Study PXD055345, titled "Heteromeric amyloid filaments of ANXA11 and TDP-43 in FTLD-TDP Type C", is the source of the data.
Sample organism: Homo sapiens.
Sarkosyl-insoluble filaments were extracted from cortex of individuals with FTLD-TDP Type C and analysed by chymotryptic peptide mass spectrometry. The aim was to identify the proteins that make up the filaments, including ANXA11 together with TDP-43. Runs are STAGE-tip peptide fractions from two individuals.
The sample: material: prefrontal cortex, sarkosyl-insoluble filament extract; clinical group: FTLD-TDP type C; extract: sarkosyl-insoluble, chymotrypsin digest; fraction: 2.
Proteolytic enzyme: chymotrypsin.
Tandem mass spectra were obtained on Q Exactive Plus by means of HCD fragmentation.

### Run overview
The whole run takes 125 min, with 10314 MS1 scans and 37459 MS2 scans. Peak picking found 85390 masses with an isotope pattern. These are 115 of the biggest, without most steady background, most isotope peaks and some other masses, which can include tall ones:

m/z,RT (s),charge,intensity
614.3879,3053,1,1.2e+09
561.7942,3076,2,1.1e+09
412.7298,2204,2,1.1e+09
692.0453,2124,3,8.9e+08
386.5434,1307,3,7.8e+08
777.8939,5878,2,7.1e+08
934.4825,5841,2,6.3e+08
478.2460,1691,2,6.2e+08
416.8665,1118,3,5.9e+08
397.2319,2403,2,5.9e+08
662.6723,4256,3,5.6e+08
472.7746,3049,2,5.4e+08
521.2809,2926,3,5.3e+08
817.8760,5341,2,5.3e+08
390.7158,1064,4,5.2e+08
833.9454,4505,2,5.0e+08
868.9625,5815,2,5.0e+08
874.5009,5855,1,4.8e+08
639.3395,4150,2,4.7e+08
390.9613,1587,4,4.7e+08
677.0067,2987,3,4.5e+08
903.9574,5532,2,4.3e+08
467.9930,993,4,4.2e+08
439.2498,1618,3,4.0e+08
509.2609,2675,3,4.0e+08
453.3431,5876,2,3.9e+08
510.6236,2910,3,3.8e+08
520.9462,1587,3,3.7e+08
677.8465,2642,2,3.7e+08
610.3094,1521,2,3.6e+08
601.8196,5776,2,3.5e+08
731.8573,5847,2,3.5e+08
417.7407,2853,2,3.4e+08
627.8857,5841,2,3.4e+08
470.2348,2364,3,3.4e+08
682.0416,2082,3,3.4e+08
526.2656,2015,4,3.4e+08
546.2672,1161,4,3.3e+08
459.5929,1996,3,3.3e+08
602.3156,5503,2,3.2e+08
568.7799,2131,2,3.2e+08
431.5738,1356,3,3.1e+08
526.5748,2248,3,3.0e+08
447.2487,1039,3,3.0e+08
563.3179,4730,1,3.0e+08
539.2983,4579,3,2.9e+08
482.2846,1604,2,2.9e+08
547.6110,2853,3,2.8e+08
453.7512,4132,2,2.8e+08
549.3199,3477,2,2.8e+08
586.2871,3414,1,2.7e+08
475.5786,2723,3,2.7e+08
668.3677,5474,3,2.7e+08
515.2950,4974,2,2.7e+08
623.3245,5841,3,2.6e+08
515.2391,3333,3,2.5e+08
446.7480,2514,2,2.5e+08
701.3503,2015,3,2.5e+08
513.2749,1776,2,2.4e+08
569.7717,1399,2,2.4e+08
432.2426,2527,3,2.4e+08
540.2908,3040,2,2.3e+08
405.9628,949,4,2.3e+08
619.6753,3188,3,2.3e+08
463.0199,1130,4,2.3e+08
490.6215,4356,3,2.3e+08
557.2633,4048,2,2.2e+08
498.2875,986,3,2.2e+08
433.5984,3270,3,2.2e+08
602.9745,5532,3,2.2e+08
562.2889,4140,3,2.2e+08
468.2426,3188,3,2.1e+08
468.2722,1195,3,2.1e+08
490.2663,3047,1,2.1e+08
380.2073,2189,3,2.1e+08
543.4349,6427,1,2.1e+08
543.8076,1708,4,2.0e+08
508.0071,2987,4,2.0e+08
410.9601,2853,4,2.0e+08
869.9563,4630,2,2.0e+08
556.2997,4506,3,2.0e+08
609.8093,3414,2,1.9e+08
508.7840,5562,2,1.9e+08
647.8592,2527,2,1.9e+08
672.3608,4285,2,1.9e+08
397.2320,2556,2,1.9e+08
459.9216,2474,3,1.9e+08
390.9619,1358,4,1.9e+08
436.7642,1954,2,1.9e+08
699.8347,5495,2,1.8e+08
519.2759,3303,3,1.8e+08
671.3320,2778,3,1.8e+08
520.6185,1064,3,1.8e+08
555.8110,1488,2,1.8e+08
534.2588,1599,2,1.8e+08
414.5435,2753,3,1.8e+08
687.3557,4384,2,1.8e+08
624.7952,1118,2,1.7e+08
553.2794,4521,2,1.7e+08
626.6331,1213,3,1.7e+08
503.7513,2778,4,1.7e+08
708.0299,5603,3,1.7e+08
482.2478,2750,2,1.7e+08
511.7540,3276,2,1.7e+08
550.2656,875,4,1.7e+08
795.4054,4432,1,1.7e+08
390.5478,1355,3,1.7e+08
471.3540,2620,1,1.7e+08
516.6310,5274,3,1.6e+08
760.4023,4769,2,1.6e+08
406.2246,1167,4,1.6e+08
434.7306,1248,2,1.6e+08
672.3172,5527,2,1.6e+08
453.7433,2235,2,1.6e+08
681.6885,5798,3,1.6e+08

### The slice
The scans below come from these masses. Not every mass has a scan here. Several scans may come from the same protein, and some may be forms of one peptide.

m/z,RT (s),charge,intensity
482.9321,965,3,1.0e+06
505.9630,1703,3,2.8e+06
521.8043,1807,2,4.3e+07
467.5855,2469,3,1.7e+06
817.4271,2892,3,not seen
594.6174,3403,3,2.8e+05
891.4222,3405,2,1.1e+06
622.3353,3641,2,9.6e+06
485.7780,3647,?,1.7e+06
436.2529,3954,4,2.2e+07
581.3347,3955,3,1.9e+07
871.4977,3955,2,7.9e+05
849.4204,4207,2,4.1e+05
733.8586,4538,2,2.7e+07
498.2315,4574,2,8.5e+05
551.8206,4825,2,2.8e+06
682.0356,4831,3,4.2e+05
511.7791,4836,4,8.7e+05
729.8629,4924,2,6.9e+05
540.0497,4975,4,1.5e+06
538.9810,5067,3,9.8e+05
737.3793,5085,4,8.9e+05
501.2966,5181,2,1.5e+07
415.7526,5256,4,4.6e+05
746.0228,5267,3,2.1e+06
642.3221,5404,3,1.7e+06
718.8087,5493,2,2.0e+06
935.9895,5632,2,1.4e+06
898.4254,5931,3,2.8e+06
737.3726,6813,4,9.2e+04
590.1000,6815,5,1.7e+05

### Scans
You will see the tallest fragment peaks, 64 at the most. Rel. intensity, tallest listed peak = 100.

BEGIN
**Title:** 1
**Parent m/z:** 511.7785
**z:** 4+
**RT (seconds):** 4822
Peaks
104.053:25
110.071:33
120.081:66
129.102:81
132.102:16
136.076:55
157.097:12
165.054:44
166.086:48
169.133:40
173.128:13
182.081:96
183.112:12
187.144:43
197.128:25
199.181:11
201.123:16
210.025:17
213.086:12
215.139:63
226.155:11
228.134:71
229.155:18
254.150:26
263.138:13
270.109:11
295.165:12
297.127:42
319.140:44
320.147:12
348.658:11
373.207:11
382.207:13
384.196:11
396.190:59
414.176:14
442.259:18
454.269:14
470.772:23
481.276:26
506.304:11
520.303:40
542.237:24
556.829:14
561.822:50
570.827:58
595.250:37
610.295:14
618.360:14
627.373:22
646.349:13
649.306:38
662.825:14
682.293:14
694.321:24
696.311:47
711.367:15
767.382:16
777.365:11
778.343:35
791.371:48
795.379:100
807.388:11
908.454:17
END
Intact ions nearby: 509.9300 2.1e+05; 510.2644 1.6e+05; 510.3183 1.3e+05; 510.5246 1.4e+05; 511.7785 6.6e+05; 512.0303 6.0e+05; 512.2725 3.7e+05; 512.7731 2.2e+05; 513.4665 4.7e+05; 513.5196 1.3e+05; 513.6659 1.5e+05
Putative peptide: RAKKDNVAGVTLPVFEHY
Certainty: very strong, 99%
Peak identities:
110.071 immonium H
120.081 immonium F
136.076 immonium Y
182.081 y1
228.134 VAG internal
319.140 y2
396.190 y6²⁺
414.176 FEH internal
442.259 b8²⁺
470.772 b9²⁺
520.303 b10²⁺
561.822 b11-H2O²⁺
570.827 b11²⁺
595.250 y4
610.295 PVFEH internal
618.360 b12-H2O²⁺
627.373 b12²⁺
694.321 y5
791.371 y6

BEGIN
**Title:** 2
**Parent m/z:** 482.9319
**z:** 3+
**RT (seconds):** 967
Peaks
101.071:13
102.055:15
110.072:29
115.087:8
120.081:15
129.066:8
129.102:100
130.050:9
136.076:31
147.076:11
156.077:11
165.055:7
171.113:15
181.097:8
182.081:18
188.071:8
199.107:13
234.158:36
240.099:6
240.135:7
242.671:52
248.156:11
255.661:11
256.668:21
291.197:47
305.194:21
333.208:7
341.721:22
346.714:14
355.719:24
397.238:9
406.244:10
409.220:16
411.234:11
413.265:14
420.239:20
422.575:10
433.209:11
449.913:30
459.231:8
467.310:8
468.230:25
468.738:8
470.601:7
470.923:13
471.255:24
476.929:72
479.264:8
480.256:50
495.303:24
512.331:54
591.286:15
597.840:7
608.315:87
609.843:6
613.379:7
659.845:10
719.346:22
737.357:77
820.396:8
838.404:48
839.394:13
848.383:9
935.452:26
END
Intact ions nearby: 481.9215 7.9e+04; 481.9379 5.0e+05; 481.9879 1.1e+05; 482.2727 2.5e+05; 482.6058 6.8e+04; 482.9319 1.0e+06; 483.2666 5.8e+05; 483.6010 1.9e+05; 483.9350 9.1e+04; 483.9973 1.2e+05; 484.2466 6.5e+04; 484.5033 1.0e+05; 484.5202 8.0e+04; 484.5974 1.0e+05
Putative peptide: KRQVPTEQARAY
Certainty: very strong, 99%
Peak identities:
101.071 immonium Q
102.055 immonium E
136.076 immonium Y
171.113 PT-CO internal
181.097 PT-H2O internal
182.081 y1
199.107 PT internal
248.156 b4-NH3²⁺
256.668 b4²⁺
305.194 b5²⁺
346.714 b6-H2O²⁺
355.719 b6²⁺
409.220 y3
411.234 b7-H2O²⁺
413.265 b3
420.239 b7²⁺
459.231 y8-H2O²⁺
468.230 y8²⁺
476.929 p-H2O³⁺
480.256 y4
495.303 b4-NH3
512.331 b4
591.286 y5-NH3
597.840 b10²⁺
608.315 y5
659.845 y11²⁺
719.346 y6-H2O
737.357 y6
820.396 y7-H2O
838.404 y7
935.452 y8

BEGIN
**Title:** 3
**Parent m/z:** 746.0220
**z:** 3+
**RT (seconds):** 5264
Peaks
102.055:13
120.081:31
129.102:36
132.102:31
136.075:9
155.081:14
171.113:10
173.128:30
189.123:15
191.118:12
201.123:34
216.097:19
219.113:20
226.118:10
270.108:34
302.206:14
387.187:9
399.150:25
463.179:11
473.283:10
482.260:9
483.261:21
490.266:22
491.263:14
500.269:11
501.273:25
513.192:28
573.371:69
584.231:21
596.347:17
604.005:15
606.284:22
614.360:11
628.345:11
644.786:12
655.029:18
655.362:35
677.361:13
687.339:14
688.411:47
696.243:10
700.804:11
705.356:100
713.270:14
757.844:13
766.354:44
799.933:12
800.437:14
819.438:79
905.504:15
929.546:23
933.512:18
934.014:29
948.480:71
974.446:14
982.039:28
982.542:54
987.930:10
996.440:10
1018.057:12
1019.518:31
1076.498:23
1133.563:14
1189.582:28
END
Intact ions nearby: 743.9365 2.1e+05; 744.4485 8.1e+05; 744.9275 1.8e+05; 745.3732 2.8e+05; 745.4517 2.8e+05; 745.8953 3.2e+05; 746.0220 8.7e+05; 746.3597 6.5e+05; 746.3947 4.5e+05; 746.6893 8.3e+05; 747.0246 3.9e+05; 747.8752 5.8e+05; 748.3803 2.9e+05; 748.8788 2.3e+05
Putative peptide: TNKFDVPGDENAEMDARTIL
Certainty: very strong, 99%
Peak identities:
102.055 immonium E
120.081 immonium F
132.102 y1
155.081 PG internal
216.097 b2
270.108 PGD internal
399.150 PGDE internal
490.266 KFDV internal
491.263 b4
513.192 PGDEN internal
573.371 y5
584.231 PGDENA internal
606.284 b5
644.786 b12²⁺
677.361 a6
687.339 b6-H2O
700.804 b13-NH3²⁺
705.356 b6
757.844 y14-NH3²⁺
766.354 y14²⁺
819.438 y7
948.480 y8
987.930 b18-NH3²⁺
996.440 b18²⁺
1019.518 y9
1133.563 y10
Apparently also in the isolation window: FAEDVGSNKGAIIGL [z=2] - y2 189.123, b2 219.113, y3 302.206, b4 463.179, y10 929.546, b11 1076.498, b12 1189.582

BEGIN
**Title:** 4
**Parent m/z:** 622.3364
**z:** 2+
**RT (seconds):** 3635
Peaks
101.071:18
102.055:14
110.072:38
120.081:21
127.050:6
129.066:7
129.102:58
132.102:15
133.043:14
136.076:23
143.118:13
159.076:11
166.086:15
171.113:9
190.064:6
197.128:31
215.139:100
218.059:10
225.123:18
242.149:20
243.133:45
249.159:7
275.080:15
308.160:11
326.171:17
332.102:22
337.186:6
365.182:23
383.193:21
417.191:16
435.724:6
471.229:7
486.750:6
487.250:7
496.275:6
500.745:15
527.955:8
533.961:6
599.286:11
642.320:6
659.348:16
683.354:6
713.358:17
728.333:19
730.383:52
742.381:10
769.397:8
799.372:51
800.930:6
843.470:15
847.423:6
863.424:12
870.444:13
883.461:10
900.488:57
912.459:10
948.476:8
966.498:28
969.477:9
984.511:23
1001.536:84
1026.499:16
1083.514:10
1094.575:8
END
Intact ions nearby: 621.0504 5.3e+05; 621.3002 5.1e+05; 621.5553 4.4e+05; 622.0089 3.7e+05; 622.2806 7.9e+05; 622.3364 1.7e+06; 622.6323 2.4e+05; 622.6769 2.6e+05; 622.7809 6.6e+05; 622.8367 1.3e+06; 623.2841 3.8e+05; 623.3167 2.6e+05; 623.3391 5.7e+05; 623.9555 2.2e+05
Putative peptide: ELTGLARGGEQL
Certainty: very strong, 99%
Peak identities:
101.071 immonium Q
102.055 a1
132.102 y1
143.118 GL-CO internal
159.076 TG internal
171.113 GL internal
215.139 a2
225.123 b2-H2O
242.149 y2-H2O
243.133 b2
326.171 b3-H2O
383.193 b4-H2O
496.275 b5-H2O
642.320 y6-NH3
659.348 y6
713.358 y7-NH3
730.383 y7
843.470 y8
883.461 y9-NH3
900.488 y9
966.498 b10-H2O
984.511 b10
1001.536 y10

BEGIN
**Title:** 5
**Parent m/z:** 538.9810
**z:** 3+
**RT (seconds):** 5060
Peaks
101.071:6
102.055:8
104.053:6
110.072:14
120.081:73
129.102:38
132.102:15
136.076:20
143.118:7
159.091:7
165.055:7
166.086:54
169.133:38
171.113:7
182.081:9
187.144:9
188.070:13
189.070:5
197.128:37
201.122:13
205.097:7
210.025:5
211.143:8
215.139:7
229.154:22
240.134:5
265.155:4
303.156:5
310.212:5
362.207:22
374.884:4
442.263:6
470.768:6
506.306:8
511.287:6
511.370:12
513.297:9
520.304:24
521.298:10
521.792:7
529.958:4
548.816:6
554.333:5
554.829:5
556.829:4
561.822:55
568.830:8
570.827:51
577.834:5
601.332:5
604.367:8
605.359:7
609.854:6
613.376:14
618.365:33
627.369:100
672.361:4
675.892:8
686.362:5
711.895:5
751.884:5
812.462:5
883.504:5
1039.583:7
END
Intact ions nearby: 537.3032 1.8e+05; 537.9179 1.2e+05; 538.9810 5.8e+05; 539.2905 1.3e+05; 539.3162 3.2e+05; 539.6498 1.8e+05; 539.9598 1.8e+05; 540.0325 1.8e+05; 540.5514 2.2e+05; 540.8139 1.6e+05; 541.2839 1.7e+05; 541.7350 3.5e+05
Against scan 1, this peptide measures about 429.16 Da lighter. Shared peaks include scan 1's b8²⁺, b9²⁺, b10²⁺, b11²⁺ and b12²⁺. Shifted by that mass: that scan's y4 to 166.086 (y1 here), y5 to 265.155 (y2 here), y6 to 362.207 (y3 here).
Putative peptide: RAKKDNVAGVTLPVF
Certainty: very strong, 99%
Peak identities:
120.081 immonium F
143.118 VA-CO internal
166.086 y1
169.133 PV-CO internal
171.113 VA internal
187.144 TL-CO internal
197.128 PV internal
201.122 VT internal
211.143 LP internal
215.139 TL internal
265.155 y2
310.212 LPV internal
362.207 y3
442.263 b8²⁺
470.768 b9²⁺
520.304 b10²⁺
561.822 b11-H2O²⁺
570.827 b11²⁺
618.365 b12-H2O²⁺
627.369 b12²⁺
675.892 b13²⁺
812.462 b7
883.504 b8
1039.583 b10

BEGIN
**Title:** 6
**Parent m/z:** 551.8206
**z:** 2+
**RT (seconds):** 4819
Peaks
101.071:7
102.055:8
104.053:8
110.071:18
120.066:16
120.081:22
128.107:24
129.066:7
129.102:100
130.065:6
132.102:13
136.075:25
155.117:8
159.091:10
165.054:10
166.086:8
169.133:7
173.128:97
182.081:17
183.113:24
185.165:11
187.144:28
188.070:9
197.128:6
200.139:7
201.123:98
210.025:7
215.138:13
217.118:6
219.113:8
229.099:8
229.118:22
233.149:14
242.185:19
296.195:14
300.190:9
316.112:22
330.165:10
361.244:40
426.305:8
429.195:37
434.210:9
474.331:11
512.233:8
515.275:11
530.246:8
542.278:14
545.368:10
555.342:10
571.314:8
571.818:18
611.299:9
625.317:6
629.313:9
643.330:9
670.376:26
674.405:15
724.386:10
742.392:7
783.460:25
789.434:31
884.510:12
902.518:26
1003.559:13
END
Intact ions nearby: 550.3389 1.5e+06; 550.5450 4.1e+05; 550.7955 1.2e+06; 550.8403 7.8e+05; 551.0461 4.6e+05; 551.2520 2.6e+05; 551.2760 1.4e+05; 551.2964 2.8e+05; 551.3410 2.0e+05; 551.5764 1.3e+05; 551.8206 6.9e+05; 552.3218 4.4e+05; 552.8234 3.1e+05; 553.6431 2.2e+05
Putative peptide: VTLDEAIKIT
Certainty: very strong, 99%
Peak identities:
102.055 y1-H2O
120.066 y1
173.128 a2
183.113 b2-H2O
201.123 b2
215.138 y2-H2O
229.118 LD internal
233.149 y2
242.185 IK internal
296.195 b3-H2O
316.112 DEA internal
330.165 TLD internal
361.244 y3
426.305 AIKI internal
429.195 LDEA internal
474.331 y4
545.368 y5
611.299 b6-H2O
629.313 b6
674.405 y6
724.386 b7-H2O
742.392 b7
789.434 y7
884.510 y8-H2O
902.518 y8
1003.559 y9

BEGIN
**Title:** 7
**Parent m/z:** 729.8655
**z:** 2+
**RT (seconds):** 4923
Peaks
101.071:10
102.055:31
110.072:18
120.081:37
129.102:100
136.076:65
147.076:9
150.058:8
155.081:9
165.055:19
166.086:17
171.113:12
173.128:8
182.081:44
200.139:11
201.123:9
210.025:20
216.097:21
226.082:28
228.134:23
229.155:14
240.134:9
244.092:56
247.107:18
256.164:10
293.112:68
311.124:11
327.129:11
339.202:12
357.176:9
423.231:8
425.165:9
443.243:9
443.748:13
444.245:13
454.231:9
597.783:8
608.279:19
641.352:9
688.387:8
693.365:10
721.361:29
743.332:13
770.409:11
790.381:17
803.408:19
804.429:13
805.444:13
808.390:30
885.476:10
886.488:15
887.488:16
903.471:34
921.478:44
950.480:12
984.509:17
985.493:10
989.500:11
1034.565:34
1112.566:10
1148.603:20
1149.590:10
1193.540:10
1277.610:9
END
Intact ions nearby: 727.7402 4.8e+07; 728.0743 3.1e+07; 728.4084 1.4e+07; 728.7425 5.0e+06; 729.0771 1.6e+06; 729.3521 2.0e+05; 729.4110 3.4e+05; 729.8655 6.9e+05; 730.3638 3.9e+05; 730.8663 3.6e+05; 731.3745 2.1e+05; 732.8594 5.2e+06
Putative peptide: LGDNAHLSIINEY
Certainty: very strong, 99%
Peak identities:
102.055 immonium E
110.072 immonium H
136.076 immonium Y
171.113 b2
182.081 y1
293.112 y2-H2O
311.124 y2
357.176 INE internal
425.165 y3
608.279 b6
693.365 a7
721.361 b7
790.381 b8-H2O
808.390 b8
903.471 b9-H2O
921.478 b9
1034.565 b10
1148.603 b11

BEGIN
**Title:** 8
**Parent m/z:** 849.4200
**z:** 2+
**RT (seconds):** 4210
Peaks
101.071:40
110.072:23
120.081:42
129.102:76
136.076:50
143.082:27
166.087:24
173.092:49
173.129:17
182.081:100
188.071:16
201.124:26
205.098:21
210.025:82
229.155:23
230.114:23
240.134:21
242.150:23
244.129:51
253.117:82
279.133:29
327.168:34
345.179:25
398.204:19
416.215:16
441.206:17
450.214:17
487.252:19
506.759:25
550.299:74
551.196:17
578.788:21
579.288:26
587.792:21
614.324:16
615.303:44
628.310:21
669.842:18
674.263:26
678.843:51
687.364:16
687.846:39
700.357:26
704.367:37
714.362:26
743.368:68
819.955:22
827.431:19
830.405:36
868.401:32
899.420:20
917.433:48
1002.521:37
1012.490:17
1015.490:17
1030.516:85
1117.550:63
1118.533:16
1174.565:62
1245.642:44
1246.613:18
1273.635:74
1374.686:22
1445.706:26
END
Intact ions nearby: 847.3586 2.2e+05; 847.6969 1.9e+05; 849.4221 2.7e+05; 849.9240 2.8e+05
Putative peptide: SREEIQSSISGVTAAY
Certainty: very strong, 99%
Peak identities:
101.071 immonium Q
136.076 immonium Y
143.082 AA internal
173.092 TA internal
173.129 SI-CO internal
182.081 y1
201.124 SI internal
242.150 IQ internal
244.129 SGV internal
253.117 y2
345.179 SISG internal
416.215 IQSS internal
450.214 b8-H2O²⁺
506.759 b9-H2O²⁺
578.788 b11-H2O²⁺
579.288 b11-H2O²⁺ iso1
587.792 b11²⁺
615.303 b5
628.310 b12-H2O²⁺
678.843 b13-H2O²⁺
687.846 b13²⁺
714.362 b14-H2O²⁺
743.368 b6
830.405 b7
899.420 b8-H2O
917.433 b8
1002.521 a9
1012.490 b9-H2O
1030.516 b9
1117.550 b10
1174.565 b11
1245.642 a12
1273.635 b12
1374.686 b13
1445.706 b14

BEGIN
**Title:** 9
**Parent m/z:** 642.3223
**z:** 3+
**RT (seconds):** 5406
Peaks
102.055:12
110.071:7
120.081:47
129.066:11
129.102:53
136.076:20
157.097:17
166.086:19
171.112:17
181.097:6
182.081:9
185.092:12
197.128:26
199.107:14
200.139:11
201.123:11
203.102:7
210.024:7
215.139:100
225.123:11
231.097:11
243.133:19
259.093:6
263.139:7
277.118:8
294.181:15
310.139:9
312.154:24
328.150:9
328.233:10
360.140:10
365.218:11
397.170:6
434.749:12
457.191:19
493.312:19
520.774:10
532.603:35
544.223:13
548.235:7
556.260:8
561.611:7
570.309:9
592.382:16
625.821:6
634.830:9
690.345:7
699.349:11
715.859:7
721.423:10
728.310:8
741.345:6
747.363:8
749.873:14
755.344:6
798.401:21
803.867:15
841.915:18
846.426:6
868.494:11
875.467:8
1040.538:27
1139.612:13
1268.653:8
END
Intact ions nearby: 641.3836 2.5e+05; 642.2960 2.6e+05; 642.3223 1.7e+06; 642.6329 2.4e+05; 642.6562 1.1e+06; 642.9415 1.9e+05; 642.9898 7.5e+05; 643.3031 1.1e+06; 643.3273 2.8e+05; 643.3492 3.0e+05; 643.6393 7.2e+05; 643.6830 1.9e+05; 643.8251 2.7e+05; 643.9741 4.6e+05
Putative peptide: EISPTEEVGDFEVKAKF
Certainty: very strong, 99%
Peak identities:
102.055 a1
120.081 immonium F
129.102 VG-CO internal
157.097 VG internal
166.086 y1
171.112 PT-CO internal
181.097 PT-H2O internal
185.092 SP internal
199.107 PT internal
200.139 KA internal
201.123 IS internal
203.102 TE-CO internal
215.139 a2
225.123 b2-H2O
231.097 TE internal
243.133 b2
259.093 EE internal
277.118 FE internal
294.181 y2
310.139 PTE-H2O internal
312.154 b3-H2O
328.150 PTE internal
328.233 KAK internal
360.140 TEE internal
365.218 y3
434.749 y7²⁺
457.191 PTEE internal
493.312 y4
520.774 y9²⁺
532.603 y14³⁺
556.260 PTEEV internal
561.611 y15³⁺
570.309 y10²⁺
592.382 y5
625.821 y11-H2O²⁺
634.830 y11²⁺
690.345 y12-H2O²⁺
699.349 y12²⁺
721.423 y6
749.873 y13²⁺
798.401 y14²⁺
841.915 y15²⁺
868.494 y7
1040.538 y9
1139.612 y10
1268.653 y11

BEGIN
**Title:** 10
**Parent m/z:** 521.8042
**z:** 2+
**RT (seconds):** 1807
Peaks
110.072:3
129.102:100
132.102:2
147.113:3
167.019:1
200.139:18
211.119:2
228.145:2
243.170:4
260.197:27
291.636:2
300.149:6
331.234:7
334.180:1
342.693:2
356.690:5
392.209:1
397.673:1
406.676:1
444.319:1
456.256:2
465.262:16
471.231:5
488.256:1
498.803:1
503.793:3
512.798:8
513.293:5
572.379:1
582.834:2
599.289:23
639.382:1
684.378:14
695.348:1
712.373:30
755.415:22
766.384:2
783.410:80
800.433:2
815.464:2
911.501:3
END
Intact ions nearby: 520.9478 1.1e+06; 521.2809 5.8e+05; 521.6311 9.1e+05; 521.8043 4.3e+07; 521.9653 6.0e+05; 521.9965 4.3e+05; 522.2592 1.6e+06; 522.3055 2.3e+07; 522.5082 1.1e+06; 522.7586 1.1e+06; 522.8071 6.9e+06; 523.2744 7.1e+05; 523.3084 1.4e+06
Putative peptide: ARGGEQLAKL
Certainty: very strong, 99%
Peak identities:
132.102 y1
200.139 AK internal
211.119 b2-NH3
228.145 b2
243.170 y2-NH3
260.197 y2
291.636 b6-NH3²⁺
300.149 b6²⁺
331.234 y3
356.690 b7²⁺
392.209 b8²⁺
444.319 y4
456.256 b9²⁺
471.231 b5
512.798 p-H2O²⁺
513.293 p-NH3²⁺
572.379 y5
599.289 b6
684.378 a7
695.348 b7-NH3
712.373 b7
755.415 a8
766.384 b8-NH3
783.410 b8
815.464 y8
911.501 b9

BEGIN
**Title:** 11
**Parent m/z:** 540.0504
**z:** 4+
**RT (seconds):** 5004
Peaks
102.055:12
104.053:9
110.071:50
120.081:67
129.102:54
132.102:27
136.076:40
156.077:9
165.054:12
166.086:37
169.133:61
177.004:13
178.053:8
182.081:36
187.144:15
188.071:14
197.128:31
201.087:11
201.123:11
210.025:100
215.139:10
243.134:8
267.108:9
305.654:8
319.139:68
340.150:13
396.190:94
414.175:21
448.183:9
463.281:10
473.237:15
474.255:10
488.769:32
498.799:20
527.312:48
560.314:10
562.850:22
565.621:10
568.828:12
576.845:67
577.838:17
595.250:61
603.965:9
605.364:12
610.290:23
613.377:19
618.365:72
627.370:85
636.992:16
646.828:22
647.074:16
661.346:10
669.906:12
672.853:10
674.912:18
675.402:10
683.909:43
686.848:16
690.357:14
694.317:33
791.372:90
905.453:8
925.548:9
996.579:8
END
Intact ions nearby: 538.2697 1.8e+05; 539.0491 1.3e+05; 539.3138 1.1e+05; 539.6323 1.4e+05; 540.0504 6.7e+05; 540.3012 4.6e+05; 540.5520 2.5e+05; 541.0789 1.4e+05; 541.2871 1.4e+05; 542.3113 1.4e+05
Compared with scan 1, the neutral mass is about 113.09 Da heavier. The peaks in common include scan 1's y1, y2, y4, y5, y6 and y6²⁺. Moved by the same mass, divided by the ion's charge: scan 1's b8²⁺ to 498.799 (b9²⁺ here), b9²⁺ to 527.312 (b10²⁺ here), b10²⁺ to 576.845 (b11²⁺ here), b11²⁺ to 627.370 (b12²⁺ here), b12²⁺ to 683.909 (b13²⁺ here).
Putative peptide: IRAKKDNVAGVTLPVFEHY
Certainty: very strong, 99%
Peak identities:
102.055 immonium E
110.071 immonium H
120.081 immonium F
136.076 immonium Y
169.133 PV-CO internal
182.081 y1
187.144 TL-CO internal
197.128 PV internal
201.123 VT internal
215.139 TL internal
267.108 EH internal
319.139 y2
396.190 y6²⁺
414.175 FEH internal
448.183 y3
463.281 b8²⁺
473.237 PVFE internal
498.799 b9²⁺
527.312 b10²⁺
576.845 b11²⁺
595.250 y4
618.365 b12-H2O²⁺
627.370 b12²⁺
674.912 b13-H2O²⁺
675.402 b13-NH3²⁺
683.909 b13²⁺
694.317 y5
791.372 y6
925.548 b8

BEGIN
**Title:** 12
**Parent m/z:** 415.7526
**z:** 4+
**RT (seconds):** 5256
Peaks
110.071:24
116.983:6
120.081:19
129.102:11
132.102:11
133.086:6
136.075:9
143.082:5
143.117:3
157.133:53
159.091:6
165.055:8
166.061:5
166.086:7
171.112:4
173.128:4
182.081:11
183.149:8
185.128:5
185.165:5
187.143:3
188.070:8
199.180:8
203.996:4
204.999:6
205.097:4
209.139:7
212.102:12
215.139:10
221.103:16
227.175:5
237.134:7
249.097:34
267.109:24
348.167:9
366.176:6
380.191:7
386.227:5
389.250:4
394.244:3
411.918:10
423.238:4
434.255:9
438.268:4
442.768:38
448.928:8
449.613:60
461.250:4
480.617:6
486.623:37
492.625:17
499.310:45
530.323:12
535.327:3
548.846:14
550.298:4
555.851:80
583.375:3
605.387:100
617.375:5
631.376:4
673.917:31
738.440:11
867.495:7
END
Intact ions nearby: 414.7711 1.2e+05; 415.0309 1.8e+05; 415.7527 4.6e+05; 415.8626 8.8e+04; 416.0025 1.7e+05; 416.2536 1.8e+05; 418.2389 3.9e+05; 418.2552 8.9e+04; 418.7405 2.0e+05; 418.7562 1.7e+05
Putative peptide: AIEHVIIPRIERTL
Certainty: very strong, 99%
Peak identities:
110.071 immonium H
132.102 y1
157.133 a2
185.128 b2
199.180 II-CO internal
209.139 HV-CO internal
215.139 y2-H2O
227.175 II internal
237.134 HV internal
249.097 EH-H2O internal
267.109 EH internal
348.167 EHV-H2O internal
366.176 EHV internal
380.191 IEH internal
389.250 y3
394.244 y6²⁺
434.255 y7-NH3²⁺
442.768 y7²⁺
449.613 y11³⁺
492.625 y12³⁺
499.310 y8²⁺
530.323 y13³⁺
550.298 b5
555.851 y9²⁺
605.387 y10²⁺
631.376 y5
673.917 y11²⁺
738.440 y12²⁺
867.495 y7-NH3

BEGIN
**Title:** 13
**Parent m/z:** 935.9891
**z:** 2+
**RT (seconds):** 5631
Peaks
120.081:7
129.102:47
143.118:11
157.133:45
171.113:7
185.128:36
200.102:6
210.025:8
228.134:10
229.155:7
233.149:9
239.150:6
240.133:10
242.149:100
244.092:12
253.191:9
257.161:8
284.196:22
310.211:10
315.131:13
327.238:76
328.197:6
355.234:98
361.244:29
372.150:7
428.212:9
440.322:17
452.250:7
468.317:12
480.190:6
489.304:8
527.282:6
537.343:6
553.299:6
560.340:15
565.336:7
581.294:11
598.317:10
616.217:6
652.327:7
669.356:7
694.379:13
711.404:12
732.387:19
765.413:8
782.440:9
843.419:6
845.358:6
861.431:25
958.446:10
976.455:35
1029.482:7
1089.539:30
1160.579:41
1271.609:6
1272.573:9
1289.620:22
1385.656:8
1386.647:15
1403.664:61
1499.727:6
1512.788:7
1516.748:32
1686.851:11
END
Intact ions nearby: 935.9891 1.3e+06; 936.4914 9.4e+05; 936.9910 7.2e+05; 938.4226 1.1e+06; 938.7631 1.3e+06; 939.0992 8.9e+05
Putative peptide: AIGLINEALDEGDAQKTL
Certainty: very strong, 99%
Peak identities:
143.118 IG-CO internal
157.133 a2
171.113 IG internal
185.128 b2
200.102 AQ internal
228.134 IN internal
233.149 y2
242.149 b3
244.092 NE internal
257.161 QK internal
284.196 IGL internal
315.131 NEA internal
327.238 a4
328.197 AQK internal
355.234 b4
361.244 y3
372.150 GDAQ internal
428.212 INEA internal
440.322 a5
468.317 b5
489.304 y4
560.340 y5
565.336 b6-NH3
694.379 b7-NH3
711.404 b7
732.387 y7
765.413 b8-NH3
782.440 b8
843.419 y8-H2O
861.431 y8
958.446 y9-H2O
976.455 y9
1089.539 y10
1160.579 y11
1271.609 y12-H2O
1289.620 y12
1385.656 y13-H2O
1386.647 y13-NH3
1403.664 y13
1499.727 y14-NH3
1516.748 y14
1686.851 y16

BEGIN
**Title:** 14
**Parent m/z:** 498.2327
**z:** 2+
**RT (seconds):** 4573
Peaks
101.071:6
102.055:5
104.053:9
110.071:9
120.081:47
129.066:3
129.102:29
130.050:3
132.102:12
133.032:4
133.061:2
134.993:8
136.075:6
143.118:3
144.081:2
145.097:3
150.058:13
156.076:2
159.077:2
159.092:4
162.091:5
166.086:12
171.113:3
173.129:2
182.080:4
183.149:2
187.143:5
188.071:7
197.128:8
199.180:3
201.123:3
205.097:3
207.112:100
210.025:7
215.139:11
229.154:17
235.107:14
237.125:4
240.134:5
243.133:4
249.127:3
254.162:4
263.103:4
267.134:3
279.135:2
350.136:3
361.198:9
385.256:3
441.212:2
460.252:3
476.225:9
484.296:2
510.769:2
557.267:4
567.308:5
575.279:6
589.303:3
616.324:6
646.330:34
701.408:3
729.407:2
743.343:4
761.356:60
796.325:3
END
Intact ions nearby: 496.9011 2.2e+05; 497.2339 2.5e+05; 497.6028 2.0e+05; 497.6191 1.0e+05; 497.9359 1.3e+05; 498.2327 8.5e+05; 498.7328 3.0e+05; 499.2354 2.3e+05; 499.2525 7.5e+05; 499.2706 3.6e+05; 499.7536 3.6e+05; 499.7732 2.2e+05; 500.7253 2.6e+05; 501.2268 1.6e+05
Putative peptide: SFDGIDRW
Certainty: very strong, 99%
Peak identities:
120.081 immonium F
143.118 GI-CO internal
159.092 immonium W
171.113 GI internal
205.097 y1
207.112 a2
235.107 b2
263.103 FD internal
350.136 b3
361.198 y2
476.225 y3
589.303 y4
646.330 y5
743.343 y6-H2O
761.356 y6

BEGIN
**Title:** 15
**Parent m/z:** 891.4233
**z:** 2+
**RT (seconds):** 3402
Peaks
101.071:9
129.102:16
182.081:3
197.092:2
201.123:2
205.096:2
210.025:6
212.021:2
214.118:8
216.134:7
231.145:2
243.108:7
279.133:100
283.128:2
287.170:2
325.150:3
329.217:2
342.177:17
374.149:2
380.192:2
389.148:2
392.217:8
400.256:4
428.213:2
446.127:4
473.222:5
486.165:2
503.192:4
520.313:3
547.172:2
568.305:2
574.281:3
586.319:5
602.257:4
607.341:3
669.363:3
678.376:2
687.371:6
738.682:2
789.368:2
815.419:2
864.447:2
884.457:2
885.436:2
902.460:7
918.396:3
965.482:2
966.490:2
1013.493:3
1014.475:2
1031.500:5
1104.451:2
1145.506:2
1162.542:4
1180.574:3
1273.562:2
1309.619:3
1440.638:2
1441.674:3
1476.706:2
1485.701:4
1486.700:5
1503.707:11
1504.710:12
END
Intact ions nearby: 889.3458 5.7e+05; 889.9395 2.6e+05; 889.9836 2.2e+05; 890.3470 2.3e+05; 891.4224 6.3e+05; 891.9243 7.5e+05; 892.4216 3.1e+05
Putative peptide: VNQMESQTGEASKLPY
Certainty: very strong, 99%
Peak identities:
101.071 immonium Q
182.081 y1
197.092 b2-NH3
214.118 b2
216.134 SK internal
243.108 NQ internal
279.133 y2
287.170 ASK internal
325.150 b3-NH3
329.217 SKL internal
342.177 b3
374.149 NQM internal
389.148 QME internal
392.217 y3
400.256 ASKL internal
473.222 b4
503.192 NQME internal
520.313 y4
602.257 b5
607.341 y5
678.376 y6
864.447 y8
918.396 b8
965.482 y9
966.490 y9 iso1
1104.451 b10
1180.574 y11
1309.619 y12
1485.701 b14-H2O
1486.700 b14-NH3
1503.707 b14
1504.710 b14 iso1

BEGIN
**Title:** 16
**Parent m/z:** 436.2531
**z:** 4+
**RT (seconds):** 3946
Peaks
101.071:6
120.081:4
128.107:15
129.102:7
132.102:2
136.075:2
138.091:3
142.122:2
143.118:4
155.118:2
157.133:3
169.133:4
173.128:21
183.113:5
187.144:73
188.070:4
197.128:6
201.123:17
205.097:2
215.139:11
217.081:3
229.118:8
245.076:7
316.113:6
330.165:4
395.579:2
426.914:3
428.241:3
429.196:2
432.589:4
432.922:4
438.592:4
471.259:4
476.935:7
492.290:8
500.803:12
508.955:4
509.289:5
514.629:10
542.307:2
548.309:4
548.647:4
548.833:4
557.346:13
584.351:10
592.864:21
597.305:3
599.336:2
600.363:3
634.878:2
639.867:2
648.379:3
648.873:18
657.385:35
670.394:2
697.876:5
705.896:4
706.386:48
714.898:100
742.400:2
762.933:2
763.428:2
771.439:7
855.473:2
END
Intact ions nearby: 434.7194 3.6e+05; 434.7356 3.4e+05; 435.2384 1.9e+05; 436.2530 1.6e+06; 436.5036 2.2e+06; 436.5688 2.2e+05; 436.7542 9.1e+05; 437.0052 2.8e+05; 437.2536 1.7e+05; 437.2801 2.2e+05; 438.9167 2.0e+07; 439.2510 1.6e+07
Putative peptide: VTLDEAIKITNRRVN
Certainty: very strong, 99%
Peak identities:
173.128 a2
183.113 b2-H2O
187.144 TL-CO internal
197.128 TL-H2O internal
201.123 b2
215.139 TL internal
217.081 DE-CO internal
229.118 LD internal
245.076 DE internal
316.113 DEA internal
330.165 TLD internal
395.579 y10³⁺
428.241 y7-NH3²⁺
429.196 LDEA internal
438.592 y11³⁺
476.935 y12³⁺
492.290 b9²⁺
500.803 y8²⁺
514.629 y13³⁺
548.309 y14³⁺
548.647 y14³⁺ iso1
548.833 y9-NH3²⁺
557.346 y9²⁺
584.351 y10-NH3²⁺
592.864 y10²⁺
648.379 y11-H2O²⁺
648.873 y11-NH3²⁺
657.385 y11²⁺
705.896 y12-H2O²⁺
706.386 y12-NH3²⁺
714.898 y12²⁺
742.400 b7
762.933 y13-NH3²⁺
763.428 y13-NH3²⁺ iso1
771.439 y13²⁺
855.473 y7-NH3

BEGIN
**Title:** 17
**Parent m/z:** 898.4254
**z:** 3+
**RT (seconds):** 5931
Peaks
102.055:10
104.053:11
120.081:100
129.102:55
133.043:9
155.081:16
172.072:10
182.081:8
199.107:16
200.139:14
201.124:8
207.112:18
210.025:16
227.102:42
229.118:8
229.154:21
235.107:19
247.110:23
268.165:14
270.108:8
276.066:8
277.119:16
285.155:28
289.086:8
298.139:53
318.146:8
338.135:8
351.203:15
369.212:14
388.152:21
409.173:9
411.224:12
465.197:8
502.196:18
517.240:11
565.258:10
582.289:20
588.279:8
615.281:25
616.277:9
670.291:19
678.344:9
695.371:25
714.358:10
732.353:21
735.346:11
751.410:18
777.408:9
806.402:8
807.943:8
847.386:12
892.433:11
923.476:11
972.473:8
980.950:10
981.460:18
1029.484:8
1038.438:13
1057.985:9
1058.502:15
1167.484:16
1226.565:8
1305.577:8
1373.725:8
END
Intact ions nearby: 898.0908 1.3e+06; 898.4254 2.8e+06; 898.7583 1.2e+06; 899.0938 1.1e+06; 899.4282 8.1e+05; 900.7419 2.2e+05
Putative peptide: unassigned

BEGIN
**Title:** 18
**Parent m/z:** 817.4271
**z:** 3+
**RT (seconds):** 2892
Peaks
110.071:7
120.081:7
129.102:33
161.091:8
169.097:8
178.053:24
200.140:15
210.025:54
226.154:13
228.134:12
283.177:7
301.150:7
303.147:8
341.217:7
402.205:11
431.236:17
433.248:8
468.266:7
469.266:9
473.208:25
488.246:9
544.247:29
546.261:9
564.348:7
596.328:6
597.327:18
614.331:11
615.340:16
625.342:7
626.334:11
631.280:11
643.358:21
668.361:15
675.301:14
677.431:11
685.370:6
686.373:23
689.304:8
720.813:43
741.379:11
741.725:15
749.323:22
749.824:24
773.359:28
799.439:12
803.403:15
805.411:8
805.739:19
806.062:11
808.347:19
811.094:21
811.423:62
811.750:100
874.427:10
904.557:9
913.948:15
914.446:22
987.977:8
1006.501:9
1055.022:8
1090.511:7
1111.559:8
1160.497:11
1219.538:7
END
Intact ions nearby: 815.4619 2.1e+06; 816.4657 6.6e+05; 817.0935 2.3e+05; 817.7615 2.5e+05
Putative peptide: EVLGPKPALPAGTEDTAKEDAANR
Certainty: strong, 90%
Peak identities:
283.177 GPK internal
402.205 y7²⁺
431.236 y4
488.246 y9²⁺
546.261 y5
675.301 y6
689.304 y13²⁺
741.379 y22³⁺
773.359 y15²⁺
803.403 y7
811.423 p-H2O³⁺
811.750 p-NH3³⁺
874.427 y8
913.948 y18²⁺
914.446 y18²⁺ iso1
1055.022 y21²⁺
1090.511 y10
1111.559 y22²⁺
1219.538 y11

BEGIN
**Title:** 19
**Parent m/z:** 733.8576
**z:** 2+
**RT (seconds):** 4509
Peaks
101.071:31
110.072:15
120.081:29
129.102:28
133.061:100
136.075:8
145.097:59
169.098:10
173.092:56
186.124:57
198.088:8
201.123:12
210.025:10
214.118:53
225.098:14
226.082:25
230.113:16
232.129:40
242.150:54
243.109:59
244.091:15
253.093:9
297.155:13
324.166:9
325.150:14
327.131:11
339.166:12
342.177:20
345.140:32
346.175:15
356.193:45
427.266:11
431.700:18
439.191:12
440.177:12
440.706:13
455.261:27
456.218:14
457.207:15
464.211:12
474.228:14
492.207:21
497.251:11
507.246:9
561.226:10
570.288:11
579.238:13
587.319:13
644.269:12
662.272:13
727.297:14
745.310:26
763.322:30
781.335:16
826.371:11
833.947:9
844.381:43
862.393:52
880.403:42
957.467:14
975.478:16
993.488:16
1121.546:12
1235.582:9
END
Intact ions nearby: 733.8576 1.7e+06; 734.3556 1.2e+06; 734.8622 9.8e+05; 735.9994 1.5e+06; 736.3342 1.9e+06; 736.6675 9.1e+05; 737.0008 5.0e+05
Putative peptide: TAGDFSTTVIQNVN
Certainty: very strong, 99%
Peak identities:
101.071 immonium Q
120.081 immonium F
133.061 y1
145.097 a2
173.092 b2
201.123 TV internal
214.118 y2-H2O
230.113 b3
232.129 y2
242.150 IQ internal
243.109 QN internal
244.091 AGD internal
327.131 b4-H2O
342.177 QNV internal
345.140 b4
346.175 y3
356.193 IQN internal
455.261 VIQN internal
456.218 y4-H2O
457.207 y4-NH3
464.211 a5
474.228 y4
492.207 b5
561.226 b6-H2O
570.288 y5-NH3
579.238 b6
587.319 y5
662.272 b7-H2O
763.322 b8-H2O
781.335 b8
862.393 b9-H2O
880.403 b9
975.478 b10-H2O
993.488 b10
1121.546 b11
1235.582 b12

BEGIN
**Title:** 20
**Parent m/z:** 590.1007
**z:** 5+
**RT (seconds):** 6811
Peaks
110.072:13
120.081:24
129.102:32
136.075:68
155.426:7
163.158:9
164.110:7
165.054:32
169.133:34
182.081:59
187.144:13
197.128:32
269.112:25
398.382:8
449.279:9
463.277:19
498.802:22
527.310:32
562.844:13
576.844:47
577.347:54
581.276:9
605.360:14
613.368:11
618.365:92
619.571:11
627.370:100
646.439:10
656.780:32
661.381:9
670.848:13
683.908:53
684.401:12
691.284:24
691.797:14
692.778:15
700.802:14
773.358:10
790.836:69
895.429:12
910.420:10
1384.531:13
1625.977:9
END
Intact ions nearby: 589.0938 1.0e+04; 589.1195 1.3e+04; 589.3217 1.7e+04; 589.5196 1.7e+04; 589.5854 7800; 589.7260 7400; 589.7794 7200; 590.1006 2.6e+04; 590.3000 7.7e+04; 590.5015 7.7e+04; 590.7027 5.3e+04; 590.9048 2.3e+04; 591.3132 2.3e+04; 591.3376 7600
Compared with scan 11, the neutral mass is about 789.29 Da heavier. Shared peaks include scan 11's b8²⁺, b9²⁺, b10²⁺, b11²⁺, b12²⁺, b13²⁺ and y1. Moved by the same mass, divided by the ion's charge: scan 11's y4 to 1384.531 (y11 here), y6²⁺ to 790.836 (y13²⁺ here).
Putative peptide: IRAKKDNVAGVTLPVFEHYHEGTDSY
Certainty: strong, 90%
Peak identities:
110.072 immonium H
120.081 immonium F
136.075 immonium Y
169.133 PV-CO internal
182.081 y1
197.128 PV internal
269.112 y2
463.277 b8²⁺
498.802 b9²⁺
527.310 b10²⁺
576.844 b11²⁺
577.347 b11²⁺ iso1
618.365 b12-H2O²⁺
627.370 b12²⁺
683.908 b13²⁺
692.778 y11²⁺
773.358 PVFEHY internal
790.836 y13²⁺
1384.531 y11

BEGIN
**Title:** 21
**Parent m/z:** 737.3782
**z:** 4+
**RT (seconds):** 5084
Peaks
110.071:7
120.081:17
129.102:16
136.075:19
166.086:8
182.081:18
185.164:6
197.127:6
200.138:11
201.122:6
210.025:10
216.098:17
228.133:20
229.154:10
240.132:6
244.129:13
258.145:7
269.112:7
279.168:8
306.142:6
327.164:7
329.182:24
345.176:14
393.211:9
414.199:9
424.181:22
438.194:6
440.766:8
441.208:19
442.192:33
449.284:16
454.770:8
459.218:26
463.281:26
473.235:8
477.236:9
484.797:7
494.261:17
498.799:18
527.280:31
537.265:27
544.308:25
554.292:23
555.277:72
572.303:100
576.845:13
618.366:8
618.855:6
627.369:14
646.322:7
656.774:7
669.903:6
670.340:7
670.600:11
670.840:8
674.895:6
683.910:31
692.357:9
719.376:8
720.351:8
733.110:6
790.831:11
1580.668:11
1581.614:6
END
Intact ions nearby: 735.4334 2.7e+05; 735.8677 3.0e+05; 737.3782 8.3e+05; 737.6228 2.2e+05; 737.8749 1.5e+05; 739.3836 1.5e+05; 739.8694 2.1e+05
The same neutral mass as scan 20, in a different charge state, but 29 min earlier. The peaks in common include scan 20's b8²⁺, b9²⁺, b11²⁺, b12²⁺, b13²⁺, y1, y2 and y13²⁺.
Putative peptide: IRAKKDNVAGVTLPVFEHYHEGTDSY
Certainty: strong, 90%
Peak identities:
110.071 immonium H
120.081 immonium F
136.075 immonium Y
182.081 y1
228.133 VAG internal
240.132 GVT-H2O internal
258.145 GVT internal
269.112 y2
329.182 AGVT internal
454.770 b8-NH3²⁺
463.281 b8²⁺
473.235 PVFE internal
498.799 b9²⁺
576.845 b11²⁺
618.366 b12-H2O²⁺
618.855 b12-NH3²⁺
627.369 b12²⁺
683.910 b13²⁺
733.110 p-NH3⁴⁺
790.831 y13²⁺
1580.668 y13

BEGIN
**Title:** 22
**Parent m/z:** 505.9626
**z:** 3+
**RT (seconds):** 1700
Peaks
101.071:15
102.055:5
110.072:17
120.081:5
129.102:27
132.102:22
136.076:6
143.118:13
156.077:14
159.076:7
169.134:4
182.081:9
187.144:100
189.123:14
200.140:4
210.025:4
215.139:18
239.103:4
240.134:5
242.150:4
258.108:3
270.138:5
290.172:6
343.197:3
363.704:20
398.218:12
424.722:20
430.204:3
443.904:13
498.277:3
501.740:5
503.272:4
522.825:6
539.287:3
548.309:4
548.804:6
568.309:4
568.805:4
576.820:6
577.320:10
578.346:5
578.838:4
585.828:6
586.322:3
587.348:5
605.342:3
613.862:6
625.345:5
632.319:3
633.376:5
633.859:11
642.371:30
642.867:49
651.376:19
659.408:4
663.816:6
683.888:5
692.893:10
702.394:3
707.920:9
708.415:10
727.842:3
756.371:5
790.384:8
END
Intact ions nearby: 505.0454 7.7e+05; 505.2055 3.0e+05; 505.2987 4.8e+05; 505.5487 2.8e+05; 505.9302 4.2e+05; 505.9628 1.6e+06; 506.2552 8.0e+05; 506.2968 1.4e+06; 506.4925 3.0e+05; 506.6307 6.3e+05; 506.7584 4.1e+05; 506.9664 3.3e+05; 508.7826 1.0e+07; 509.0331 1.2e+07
Putative peptide: TLQEKKEKIQTGL
Certainty: very strong, 99%
Peak identities:
101.071 immonium Q
102.055 immonium E
132.102 y1
159.076 TG internal
187.144 a2
189.123 y2
215.139 b2
242.150 LQ internal
258.108 QE internal
290.172 y3
343.197 b3
522.825 y9²⁺
578.346 y10-H2O²⁺
578.838 y10-NH3²⁺
587.348 y10²⁺
605.342 b10-NH3²⁺
613.862 b10²⁺
642.867 y11-NH3²⁺
651.376 y11²⁺
659.408 y6
683.888 b12-H2O²⁺
692.893 b12²⁺
707.920 y12²⁺
708.415 y12²⁺ iso1

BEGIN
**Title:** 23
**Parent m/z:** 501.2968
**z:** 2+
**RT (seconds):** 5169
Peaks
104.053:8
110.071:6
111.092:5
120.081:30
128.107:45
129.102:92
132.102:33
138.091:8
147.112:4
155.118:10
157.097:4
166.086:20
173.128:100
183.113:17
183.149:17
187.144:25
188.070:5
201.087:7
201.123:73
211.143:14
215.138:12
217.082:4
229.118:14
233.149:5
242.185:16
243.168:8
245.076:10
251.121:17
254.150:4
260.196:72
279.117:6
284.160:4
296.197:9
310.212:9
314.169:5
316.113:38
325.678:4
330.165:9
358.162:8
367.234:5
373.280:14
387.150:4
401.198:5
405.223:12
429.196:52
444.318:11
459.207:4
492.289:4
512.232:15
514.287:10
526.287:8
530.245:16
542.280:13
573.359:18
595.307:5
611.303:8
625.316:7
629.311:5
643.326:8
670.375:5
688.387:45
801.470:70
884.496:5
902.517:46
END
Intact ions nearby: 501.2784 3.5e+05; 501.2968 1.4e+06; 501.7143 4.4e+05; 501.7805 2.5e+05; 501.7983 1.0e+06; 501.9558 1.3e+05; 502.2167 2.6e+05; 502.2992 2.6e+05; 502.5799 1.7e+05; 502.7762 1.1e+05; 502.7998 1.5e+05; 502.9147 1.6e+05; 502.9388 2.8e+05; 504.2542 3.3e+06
Against scan 6, this peptide measures about 101.05 Da lighter. Shared peaks include scan 6's b2 and b6. Shifted by that mass: scan 6's y2 to 132.102 (y1 here), y3 to 260.196 (y2 here), y4 to 373.280 (y3 here), y5 to 444.318 (y4 here), y6 to 573.359 (y5 here).
Putative peptide: VTLDEAIKI
Certainty: very strong, 99%
Peak identities:
132.102 y1
173.128 a2
183.113 b2-H2O
187.144 TL-CO internal
201.087 EA internal
201.123 b2
215.138 TL internal
217.082 DE-CO internal
229.118 LD internal
242.185 y2-H2O
243.168 y2-NH3
245.076 DE internal
260.196 y2
296.197 b3-H2O
314.169 EAI internal
316.113 DEA internal
330.165 TLD internal
358.162 LDE internal
373.280 y3
429.196 LDEA internal
444.318 y4
459.207 TLDE internal
492.289 p-H2O²⁺
573.359 y5
611.303 b6-H2O
629.311 b6
670.375 y6-H2O
688.387 y6
801.470 y7
902.517 y8

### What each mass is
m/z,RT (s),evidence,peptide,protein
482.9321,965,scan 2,KRQVPTEQARAY,RAB40C
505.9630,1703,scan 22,TLQEKKEKIQTGL,IQGAP1
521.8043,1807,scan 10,ARGGEQLAKL,ATP6V1D
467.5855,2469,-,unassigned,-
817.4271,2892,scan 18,EVLGPKPALPAGTEDTAKEDAANR,"GSN of Bos taurus, a contaminant"
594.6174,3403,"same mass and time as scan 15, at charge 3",VNQMESQTGEASKLPY,IQGAP1
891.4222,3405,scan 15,VNQMESQTGEASKLPY,IQGAP1
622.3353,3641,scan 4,ELTGLARGGEQL,ATP6V1D
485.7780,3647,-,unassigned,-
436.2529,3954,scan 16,VTLDEAIKITNRRVN,ATP6V1D
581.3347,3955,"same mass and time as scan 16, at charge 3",VTLDEAIKITNRRVN,ATP6V1D
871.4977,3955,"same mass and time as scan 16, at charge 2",VTLDEAIKITNRRVN,ATP6V1D
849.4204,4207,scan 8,SREEIQSSISGVTAAY,IQGAP1
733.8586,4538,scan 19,TAGDFSTTVIQNVN,ATP6V1D
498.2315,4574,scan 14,SFDGIDRW,RAB40C (or a close relative)
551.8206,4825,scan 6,VTLDEAIKIT,ATP6V1D
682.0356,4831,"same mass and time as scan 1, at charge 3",RAKKDNVAGVTLPVFEHY,ATP6V1D
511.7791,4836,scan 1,RAKKDNVAGVTLPVFEHY,ATP6V1D
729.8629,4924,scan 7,LGDNAHLSIINEY,IQGAP1
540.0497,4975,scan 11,IRAKKDNVAGVTLPVFEHY,ATP6V1D
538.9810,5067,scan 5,RAKKDNVAGVTLPVF,ATP6V1D
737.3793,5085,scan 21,IRAKKDNVAGVTLPVFEHYHEGTDSY,ATP6V1D
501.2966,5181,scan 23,VTLDEAIKI,ATP6V1D
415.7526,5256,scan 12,AIEHVIIPRIERTL,ATP6V1D
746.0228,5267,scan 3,TNKFDVPGDENAEMDARTIL,IQGAP1
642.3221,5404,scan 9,EISPTEEVGDFEVKAKF,IQGAP1
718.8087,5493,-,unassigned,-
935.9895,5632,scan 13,AIGLINEALDEGDAQKTL,IQGAP1
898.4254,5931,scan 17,unassigned,-
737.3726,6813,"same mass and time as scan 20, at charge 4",IRAKKDNVAGVTLPVFEHYHEGTDSY,ATP6V1D
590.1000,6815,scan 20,IRAKKDNVAGVTLPVFEHYHEGTDSY,ATP6V1D

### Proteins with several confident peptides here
- Scans 1, 4, 5, 6, 10, 11, 12, 16, 19, 20, 21 and 23: 11 peptides of V-type proton ATPase subunit D (ATP6V1D, Q9Y5K8). These scans cover residues 75-88, 94-134 and 156-184 of its 247 residues.
- Scans 2 and 14: 2 peptides of Ras-related protein Rab-40C (RAB40C, Q96S21). These scans cover residues 101-108 and 133-144 of its 281 residues. 1 of the peptides could also come from a close relative.
- Scans 3, 7, 8, 9, 13, 15 and 22: 7 peptides of Ras GTPase-activating-like protein IQGAP1 (IQGAP1, P46940). These scans cover residues 541-558, 721-736, 1099-1114, 1242-1254, 1366-1385, 1451-1463 and 1591-1607 of its 1657 residues.